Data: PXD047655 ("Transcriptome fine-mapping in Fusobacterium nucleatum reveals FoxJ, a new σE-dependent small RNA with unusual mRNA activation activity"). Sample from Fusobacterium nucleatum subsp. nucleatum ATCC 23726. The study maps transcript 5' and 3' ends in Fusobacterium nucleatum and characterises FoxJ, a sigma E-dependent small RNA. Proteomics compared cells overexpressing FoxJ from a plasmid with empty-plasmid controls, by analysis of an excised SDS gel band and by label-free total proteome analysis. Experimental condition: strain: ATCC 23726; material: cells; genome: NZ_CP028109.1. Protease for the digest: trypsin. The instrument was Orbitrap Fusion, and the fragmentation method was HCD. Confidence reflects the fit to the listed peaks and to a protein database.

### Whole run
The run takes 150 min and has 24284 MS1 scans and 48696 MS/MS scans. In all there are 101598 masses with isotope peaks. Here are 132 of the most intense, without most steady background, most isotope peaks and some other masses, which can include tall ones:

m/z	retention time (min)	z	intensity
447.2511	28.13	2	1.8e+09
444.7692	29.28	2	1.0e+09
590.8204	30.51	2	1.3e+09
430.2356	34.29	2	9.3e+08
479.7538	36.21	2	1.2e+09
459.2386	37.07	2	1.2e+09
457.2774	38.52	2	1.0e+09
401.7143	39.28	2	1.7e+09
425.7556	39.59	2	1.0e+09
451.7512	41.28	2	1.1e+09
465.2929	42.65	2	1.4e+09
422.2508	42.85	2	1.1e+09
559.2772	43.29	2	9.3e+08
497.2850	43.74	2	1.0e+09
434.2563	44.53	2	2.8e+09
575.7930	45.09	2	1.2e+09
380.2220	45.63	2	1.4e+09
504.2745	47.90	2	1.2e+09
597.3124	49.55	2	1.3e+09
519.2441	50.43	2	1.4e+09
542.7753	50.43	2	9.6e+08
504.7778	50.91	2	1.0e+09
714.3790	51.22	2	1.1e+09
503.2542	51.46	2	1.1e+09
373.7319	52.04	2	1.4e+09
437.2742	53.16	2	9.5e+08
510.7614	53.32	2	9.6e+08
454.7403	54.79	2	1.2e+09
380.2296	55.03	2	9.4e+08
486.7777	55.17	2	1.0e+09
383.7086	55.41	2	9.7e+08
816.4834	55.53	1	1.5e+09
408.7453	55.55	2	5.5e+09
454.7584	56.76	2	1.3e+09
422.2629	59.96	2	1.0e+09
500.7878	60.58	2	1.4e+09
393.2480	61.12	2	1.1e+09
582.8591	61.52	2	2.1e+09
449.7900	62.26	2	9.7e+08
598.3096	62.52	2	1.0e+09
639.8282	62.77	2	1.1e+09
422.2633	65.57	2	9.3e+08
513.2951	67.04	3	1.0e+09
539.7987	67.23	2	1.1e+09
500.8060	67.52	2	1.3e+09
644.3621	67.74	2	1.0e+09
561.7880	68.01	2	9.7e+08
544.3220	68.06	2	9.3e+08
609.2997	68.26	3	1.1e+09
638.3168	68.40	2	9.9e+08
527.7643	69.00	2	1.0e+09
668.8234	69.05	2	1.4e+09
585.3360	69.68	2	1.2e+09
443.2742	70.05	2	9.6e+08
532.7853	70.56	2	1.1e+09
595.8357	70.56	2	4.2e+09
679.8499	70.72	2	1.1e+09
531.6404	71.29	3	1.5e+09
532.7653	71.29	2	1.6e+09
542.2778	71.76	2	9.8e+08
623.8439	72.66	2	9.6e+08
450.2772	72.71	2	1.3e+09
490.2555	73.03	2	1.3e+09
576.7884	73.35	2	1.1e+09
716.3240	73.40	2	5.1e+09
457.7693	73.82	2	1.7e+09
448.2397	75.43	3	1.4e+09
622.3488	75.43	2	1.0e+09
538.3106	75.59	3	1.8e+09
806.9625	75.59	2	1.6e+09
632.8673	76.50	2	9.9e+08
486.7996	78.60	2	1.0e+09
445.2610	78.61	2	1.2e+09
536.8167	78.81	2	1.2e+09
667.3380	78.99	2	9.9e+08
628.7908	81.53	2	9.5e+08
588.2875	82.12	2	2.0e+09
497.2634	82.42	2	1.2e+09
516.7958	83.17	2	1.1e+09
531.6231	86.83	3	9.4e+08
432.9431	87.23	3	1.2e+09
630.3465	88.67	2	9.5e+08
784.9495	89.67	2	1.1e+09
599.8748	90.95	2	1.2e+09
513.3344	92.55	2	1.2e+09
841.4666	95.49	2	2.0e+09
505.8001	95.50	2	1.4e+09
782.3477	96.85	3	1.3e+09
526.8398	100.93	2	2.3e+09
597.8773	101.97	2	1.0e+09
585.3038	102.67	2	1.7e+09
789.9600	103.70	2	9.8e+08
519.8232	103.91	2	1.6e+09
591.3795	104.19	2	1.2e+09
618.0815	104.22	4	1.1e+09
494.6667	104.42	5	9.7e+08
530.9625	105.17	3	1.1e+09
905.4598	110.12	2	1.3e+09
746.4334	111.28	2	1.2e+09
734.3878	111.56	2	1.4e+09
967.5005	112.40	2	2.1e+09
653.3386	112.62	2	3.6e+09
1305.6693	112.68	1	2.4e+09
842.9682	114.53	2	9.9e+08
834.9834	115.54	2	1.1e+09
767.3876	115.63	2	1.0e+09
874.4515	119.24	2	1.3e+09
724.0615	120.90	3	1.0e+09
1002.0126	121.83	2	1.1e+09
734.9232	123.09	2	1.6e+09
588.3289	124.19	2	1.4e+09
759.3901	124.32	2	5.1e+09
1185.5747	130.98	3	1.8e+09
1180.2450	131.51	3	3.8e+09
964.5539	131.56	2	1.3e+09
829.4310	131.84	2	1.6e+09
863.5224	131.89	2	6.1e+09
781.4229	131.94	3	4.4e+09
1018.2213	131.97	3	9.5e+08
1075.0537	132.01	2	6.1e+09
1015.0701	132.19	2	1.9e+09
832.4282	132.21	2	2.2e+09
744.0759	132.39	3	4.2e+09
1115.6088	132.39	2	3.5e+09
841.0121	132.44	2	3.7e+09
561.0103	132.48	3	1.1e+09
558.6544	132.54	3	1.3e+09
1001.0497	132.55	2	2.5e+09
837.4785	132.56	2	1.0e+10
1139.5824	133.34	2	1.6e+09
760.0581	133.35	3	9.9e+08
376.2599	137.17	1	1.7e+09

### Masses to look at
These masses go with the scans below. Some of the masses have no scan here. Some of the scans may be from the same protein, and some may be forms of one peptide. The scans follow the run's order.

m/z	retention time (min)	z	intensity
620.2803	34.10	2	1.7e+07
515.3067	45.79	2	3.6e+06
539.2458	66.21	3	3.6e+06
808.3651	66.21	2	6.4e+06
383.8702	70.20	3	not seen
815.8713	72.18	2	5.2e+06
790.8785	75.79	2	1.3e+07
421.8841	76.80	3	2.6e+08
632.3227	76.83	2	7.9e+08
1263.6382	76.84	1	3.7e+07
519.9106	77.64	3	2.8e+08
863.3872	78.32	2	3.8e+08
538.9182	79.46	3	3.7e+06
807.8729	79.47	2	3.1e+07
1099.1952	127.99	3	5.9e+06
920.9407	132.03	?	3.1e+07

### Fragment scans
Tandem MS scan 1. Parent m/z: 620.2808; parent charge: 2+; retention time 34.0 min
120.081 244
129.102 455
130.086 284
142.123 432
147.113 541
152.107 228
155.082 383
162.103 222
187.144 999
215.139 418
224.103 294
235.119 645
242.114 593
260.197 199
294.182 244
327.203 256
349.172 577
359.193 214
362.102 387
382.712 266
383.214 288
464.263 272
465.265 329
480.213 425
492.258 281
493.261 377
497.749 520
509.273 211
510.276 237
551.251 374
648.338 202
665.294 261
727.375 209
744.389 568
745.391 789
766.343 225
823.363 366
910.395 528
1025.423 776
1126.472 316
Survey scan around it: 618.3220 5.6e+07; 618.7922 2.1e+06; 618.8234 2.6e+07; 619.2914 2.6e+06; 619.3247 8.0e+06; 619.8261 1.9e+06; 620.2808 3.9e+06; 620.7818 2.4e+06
Call: LTDSGTNAMSDK (high, 99%)
Ions assigned: 147.113 y1, 349.172 y3, 480.213 y4, 551.251 y5, 665.294 y6, 766.343 y7, 823.363 y8, 910.395 y9, 1025.423 y10, 1126.472 y11, 215.139 b2, 129.102 y1-H2O, 130.086 y1-NH3, 187.144 a2

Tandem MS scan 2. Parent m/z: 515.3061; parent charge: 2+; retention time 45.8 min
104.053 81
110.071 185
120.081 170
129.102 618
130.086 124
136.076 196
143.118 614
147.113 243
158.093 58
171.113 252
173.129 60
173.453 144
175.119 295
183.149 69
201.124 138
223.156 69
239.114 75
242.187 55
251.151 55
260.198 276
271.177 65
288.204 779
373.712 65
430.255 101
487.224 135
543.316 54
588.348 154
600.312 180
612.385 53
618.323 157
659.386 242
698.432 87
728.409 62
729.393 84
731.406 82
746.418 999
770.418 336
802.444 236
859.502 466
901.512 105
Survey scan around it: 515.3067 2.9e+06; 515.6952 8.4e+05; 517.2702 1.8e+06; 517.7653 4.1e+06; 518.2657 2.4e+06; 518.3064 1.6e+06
Call: GIISAGRDIK (high, 99%)
Ions assigned: 147.113 y1, 260.198 y2, 588.348 y5, 659.386 y6, 746.418 y7, 373.712 y7²⁺, 859.502 y8, 430.255 y8²⁺, 171.113 b2, 770.418 b8, 129.102 y1-H2O, 130.086 y1-NH3, 242.187 y2-H2O, 728.409 y7-H2O, 729.393 y7-NH3, 143.118 a2, 173.129 IS-CO internal, 201.124 IS internal

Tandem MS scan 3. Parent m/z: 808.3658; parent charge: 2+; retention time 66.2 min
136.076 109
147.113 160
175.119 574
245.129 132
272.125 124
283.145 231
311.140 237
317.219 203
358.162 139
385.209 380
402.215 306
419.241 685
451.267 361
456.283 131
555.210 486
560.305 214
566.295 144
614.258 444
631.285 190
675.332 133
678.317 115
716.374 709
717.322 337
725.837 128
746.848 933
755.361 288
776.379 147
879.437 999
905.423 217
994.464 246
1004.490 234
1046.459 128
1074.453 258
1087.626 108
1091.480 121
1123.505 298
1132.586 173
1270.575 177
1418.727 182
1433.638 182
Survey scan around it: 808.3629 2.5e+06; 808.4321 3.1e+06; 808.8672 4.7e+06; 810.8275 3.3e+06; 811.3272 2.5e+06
Call: [+42.0106]-M[+15.9949]RFEDYPAEPFR (high, 99%)
Ions assigned: 175.119 y1, 419.241 y3, 716.374 y6, 879.437 y7, 994.464 y8, 1123.505 y9, 1270.575 y10, 402.215 y3-NH3, 555.210 FEDY internal, 136.076 Imm-Y

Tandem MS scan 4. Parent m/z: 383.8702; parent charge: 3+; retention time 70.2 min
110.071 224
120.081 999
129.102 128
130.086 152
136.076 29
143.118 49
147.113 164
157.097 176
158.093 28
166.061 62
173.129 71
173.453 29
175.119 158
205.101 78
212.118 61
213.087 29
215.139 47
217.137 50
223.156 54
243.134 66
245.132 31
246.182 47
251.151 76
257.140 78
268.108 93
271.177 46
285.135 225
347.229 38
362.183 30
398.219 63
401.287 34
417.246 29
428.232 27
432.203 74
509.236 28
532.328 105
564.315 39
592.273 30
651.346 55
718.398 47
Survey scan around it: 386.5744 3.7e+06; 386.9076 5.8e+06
Call: FFHLEETVK (high, 99%)
Ions assigned: 147.113 y1, 246.182 y2, 347.229 y3, 718.398 y6, 428.232 y7²⁺, 432.203 b3, 129.102 y1-H2O, 130.086 y1-NH3, 215.139 LE-CO internal, 223.156 HL-CO internal, 243.134 LE internal, 251.151 HL internal, 257.140 FH-CO internal, 285.135 FH internal, 398.219 FHL internal, 509.236 HLEE internal, 110.071 Imm-H, 120.081 Imm-F

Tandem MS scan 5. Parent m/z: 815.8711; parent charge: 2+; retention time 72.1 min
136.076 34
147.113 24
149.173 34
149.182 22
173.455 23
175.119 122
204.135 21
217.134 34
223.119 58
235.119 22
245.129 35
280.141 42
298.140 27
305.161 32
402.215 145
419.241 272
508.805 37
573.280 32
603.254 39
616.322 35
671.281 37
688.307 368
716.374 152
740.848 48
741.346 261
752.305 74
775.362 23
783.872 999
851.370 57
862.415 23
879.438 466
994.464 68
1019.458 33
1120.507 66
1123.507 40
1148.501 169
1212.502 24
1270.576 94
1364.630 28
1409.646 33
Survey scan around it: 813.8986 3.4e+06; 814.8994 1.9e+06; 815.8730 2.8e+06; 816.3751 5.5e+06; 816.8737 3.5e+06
Relative to scan 3, the neutral mass is about 15.01 Da heavier. The peaks in common include that scan's y1, y3, y6, y7, y8, y9 and y10.
Call: [+57.0215]-M[+15.9949]RFEDYPAEPFR (medium, 75%)
Ions assigned: 175.119 y1, 419.241 y3, 716.374 y6, 879.438 y7, 994.464 y8, 1123.507 y9, 1270.576 y10, 752.305 b5, 1212.502 b9, 305.161 y2-NH3, 402.215 y3-NH3, 862.415 y7-NH3, 1409.646 y11-NH3, 573.280 b4-CH4SO, 688.307 b5-CH4SO, 851.370 b6-CH4SO, 1019.458 b8-CH4SO, 1148.501 b9-CH4SO, 783.872 precursor-CH4SO²⁺, 298.140 PAE internal, 136.076 Imm-Y

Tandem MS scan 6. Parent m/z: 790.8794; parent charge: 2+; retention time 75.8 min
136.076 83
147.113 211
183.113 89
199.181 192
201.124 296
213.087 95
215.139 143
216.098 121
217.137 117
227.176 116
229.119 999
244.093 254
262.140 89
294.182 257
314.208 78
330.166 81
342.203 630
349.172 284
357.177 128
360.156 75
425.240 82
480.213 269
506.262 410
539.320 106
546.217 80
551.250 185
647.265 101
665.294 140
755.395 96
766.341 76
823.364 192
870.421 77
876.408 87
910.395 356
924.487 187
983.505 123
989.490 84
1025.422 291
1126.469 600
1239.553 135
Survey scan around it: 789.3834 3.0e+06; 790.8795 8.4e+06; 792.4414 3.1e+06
Compared with scan 1, the neutral mass is about 341.20 Da heavier. Recurring here: scan 1's y4, y5, y6, y7, y8, y9, y10 and y11.
Call: IDLLTDSGTNAMSDK (high, 99%)
Ions assigned: 147.113 y1, 262.140 y2, 349.172 y3, 480.213 y4, 551.250 y5, 665.294 y6, 766.341 y7, 823.364 y8, 910.395 y9, 1025.422 y10, 1126.469 y11, 1239.553 y12, 229.119 b2, 342.203 b3, 201.124 a2, 314.208 a3, 199.181 LL-CO internal, 215.139 LT internal, 216.098 TN internal, 227.176 LL internal, 330.166 LTD internal

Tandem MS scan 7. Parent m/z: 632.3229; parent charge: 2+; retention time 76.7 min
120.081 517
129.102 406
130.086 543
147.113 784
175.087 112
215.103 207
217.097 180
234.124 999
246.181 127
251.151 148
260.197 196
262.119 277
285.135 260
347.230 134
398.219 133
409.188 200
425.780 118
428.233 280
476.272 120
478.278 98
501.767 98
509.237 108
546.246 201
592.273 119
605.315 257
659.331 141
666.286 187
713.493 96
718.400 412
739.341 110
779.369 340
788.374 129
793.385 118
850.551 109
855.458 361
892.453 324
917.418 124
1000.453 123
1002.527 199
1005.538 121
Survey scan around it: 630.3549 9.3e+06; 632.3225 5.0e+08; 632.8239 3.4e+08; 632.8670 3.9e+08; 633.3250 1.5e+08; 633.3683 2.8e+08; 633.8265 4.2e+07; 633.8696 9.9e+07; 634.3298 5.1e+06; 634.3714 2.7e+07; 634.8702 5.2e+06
Against scan 4, this peptide measures about 114.04 Da heavier. Shared peaks include scan 4's y1, y2, y3, y6 and y7²⁺. Moved by the same mass: scan 4's b3 to 546.246 (b4 here).
Call: NFFHLEETVK (high, 99%)
Ions assigned: 147.113 y1, 246.181 y2, 347.230 y3, 476.272 y4, 605.315 y5, 718.400 y6, 855.458 y7, 428.233 y7²⁺, 1002.527 y8, 501.767 y8²⁺, 262.119 b2, 409.188 b3, 546.246 b4, 659.331 b5, 788.374 b6, 917.418 b7, 129.102 y1-H2O, 130.086 y1-NH3, 1000.453 b8-H2O, 234.124 a2, 251.151 HL internal, 285.135 FH internal, 398.219 FHL internal, 509.237 HLEE internal, 120.081 Imm-F
Further peaks fit a co-eluting peptide: VDAEHNLLLIK (2+, m/z 632.87): 215.103 b2, 260.197 y2, 666.286 b6, 713.493 y6, 779.369 b7, 850.551 y7, 892.453 b8, 1005.538 b9

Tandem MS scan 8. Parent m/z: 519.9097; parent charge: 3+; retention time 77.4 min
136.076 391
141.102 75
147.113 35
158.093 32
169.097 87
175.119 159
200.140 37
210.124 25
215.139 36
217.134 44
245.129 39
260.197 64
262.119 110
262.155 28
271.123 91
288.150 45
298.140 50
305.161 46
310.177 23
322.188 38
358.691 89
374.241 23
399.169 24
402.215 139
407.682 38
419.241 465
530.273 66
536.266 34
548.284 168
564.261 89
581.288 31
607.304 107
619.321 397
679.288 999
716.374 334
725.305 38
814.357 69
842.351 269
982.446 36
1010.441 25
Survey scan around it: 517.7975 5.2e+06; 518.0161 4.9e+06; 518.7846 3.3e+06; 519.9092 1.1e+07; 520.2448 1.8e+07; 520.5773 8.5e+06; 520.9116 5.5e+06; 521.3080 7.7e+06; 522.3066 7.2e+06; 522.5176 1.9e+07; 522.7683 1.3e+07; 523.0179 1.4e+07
Relative to scan 3, this peptide measures about 58.01 Da lighter. Recurring here: that scan's y1, y3 and y6.
Call: MRFEDYPAEPFR (high, 99%)
Ions assigned: 175.119 y1, 322.188 y2, 419.241 y3, 210.124 y3²⁺, 548.284 y4, 619.321 y5, 716.374 y6, 358.691 y6²⁺, 288.150 b2, 564.261 b4, 679.288 b5, 842.351 b6, 1010.441 b8, 158.093 y1-NH3, 305.161 y2-NH3, 402.215 y3-NH3, 530.273 y4-H2O, 271.123 b2-NH3, 536.266 a4, 814.357 a6, 982.446 a8, 141.102 PA-CO internal, 169.097 PA internal, 217.134 PF-CO internal, 245.129 PF internal, 298.140 PAE internal, 136.076 Imm-Y

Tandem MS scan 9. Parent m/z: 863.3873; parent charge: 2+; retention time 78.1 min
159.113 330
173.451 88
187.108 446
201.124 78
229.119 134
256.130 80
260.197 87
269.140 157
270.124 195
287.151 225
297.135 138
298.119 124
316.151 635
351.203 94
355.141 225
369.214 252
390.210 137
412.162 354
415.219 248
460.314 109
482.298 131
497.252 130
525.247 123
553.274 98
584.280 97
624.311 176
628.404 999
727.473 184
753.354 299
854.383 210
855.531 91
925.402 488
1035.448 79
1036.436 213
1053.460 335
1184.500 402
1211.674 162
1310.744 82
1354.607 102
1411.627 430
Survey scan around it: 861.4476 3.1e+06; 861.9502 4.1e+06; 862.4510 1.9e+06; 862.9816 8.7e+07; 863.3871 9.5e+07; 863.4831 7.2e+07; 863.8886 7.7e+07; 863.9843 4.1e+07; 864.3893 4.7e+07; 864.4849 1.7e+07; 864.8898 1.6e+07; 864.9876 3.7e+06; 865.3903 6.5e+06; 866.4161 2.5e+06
Call: QWGGLMQGDEAYAGSR (high, 99%)
Ions assigned: 390.210 y4, 553.274 y5, 624.311 y6, 753.354 y7, 925.402 y9, 1053.460 y10, 1184.500 y11, 1354.607 y13, 1411.627 y14, 1035.448 y10-H2O, 1036.436 y10-NH3, 297.135 b2-H2O, 298.119 b2-NH3, 355.141 b3-NH3, 412.162 b4-NH3, 525.247 b5-NH3, 287.151 a2, 854.383 precursor-H2O²⁺
Further peaks fit a co-eluting peptide: SVEVVNNQQVPASLIK (2+, m/z 862.98): 187.108 b2, 260.197 y2, 316.151 b3, 415.219 b4, 460.314 y4, 628.404 y6, 727.473 y7, 855.531 y8, 1211.674 y11, 1310.744 y12

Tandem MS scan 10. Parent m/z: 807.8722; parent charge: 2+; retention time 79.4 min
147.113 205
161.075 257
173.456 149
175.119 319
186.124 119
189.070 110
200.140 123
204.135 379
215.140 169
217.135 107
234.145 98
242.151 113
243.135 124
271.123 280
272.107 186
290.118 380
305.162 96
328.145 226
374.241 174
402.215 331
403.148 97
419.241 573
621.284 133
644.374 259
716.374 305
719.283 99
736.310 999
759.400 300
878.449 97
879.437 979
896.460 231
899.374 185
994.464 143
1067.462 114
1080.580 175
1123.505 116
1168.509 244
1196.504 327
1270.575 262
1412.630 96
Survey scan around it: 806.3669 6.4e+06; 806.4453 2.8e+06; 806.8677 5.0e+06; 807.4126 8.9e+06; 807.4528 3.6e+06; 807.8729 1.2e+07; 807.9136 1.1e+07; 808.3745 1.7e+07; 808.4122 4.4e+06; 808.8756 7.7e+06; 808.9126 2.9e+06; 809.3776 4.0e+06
Against scan 8, the neutral mass is about 57.02 Da heavier. Recurring here: that scan's y1, y3 and y6. Moved by the same mass: scan 8's b4 to 621.284, b5 to 736.310, b6 to 899.374, b8 to 1067.462.
Call: [+57.0215]-MRFEDYPAEPFR (fairly high, 85%); alternatively M[+57.0215]RFEDYPAEPFR (very low, 5%)
Ions assigned (first sequence): 175.119 y1, 419.241 y3, 716.374 y6, 879.437 y7, 994.464 y8, 1123.505 y9, 1270.575 y10, 189.070 b1, 621.284 b4, 736.310 b5, 899.374 b6, 1067.462 b8, 1196.504 b9, 305.162 y2-NH3, 402.215 y3-NH3, 328.145 b2-NH3, 719.283 b5-NH3, 161.075 a1, 1168.509 a9

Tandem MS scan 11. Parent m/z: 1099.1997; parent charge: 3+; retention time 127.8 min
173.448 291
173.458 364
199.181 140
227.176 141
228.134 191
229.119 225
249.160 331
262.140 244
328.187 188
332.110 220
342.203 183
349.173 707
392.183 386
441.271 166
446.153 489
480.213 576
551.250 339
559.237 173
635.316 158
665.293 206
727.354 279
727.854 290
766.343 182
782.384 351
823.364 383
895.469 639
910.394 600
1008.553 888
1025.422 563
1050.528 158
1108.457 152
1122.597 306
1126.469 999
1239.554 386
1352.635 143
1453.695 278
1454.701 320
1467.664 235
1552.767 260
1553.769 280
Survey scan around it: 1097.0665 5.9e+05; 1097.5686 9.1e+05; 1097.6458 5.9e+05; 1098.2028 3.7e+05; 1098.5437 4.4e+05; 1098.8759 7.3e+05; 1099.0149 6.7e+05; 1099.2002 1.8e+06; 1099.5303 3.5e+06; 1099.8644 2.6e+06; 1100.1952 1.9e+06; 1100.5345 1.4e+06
Compared with scan 6, the neutral mass is about 1714.83 Da heavier. The peaks in common include scan 6's y5, y6, y7, y8, y9, y10, y11 and y12.
Call: KAGYNTFLINSEDVYIDLLTDSGTNAMSDK (high, 99%)
Ions assigned: 262.140 y2, 349.173 y3, 480.213 y4, 551.250 y5, 665.293 y6, 766.343 y7, 823.364 y8, 910.394 y9, 1025.422 y10, 1126.469 y11, 1239.554 y12, 1352.635 y13, 1467.664 y14, 635.316 b6, 782.384 b7, 895.469 b8, 1008.553 b9, 1122.597 b10, 1453.695 b13, 727.354 b13²⁺, 1552.767 b14, 1108.457 y11-H2O, 199.181 LI-CO internal, 227.176 LI internal, 228.134 IN internal, 229.119 ID internal, 332.110 SED internal, 342.203 IDL internal, 392.183 YID internal, 446.153 NSED internal, 727.854 b13²⁺+i, 1454.701 b13+i, 1553.769 b14+i

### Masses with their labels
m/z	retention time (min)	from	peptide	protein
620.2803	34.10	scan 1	LTDSGTNAMSDK	tpl
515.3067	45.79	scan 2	GIISAGRDIK	a variant or close relative of tpl
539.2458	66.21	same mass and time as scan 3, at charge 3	[+42.0106]-M[+15.9949]RFEDYPAEPFR	tpl
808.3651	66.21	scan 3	[+42.0106]-M[+15.9949]RFEDYPAEPFR	tpl
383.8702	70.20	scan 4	FFHLEETVK	tpl
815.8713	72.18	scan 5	[+57.0215]-M[+15.9949]RFEDYPAEPFR (uncertain)	tpl, if the peptide is right
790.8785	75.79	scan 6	IDLLTDSGTNAMSDK	tpl
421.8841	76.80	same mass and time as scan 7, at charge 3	NFFHLEETVK	tpl
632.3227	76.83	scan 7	NFFHLEETVK	tpl
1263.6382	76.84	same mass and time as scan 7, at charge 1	NFFHLEETVK	tpl
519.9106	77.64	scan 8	MRFEDYPAEPFR	tpl
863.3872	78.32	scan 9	QWGGLMQGDEAYAGSR	tpl
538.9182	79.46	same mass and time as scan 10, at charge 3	[+57.0215]-MRFEDYPAEPFR (site uncertain)	tpl
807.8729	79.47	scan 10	[+57.0215]-MRFEDYPAEPFR (site uncertain)	tpl
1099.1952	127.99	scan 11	KAGYNTFLINSEDVYIDLLTDSGTNAMSDK	tpl
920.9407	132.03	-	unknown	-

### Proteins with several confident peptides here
- Scans 1, 2, 3, 4, 6, 7, 8, 9, 10 and 11: 8 peptides of Tyrosine phenol-lyase (tpl, Q8RHM6) or of its close relatives. Scan 5 may belong here too.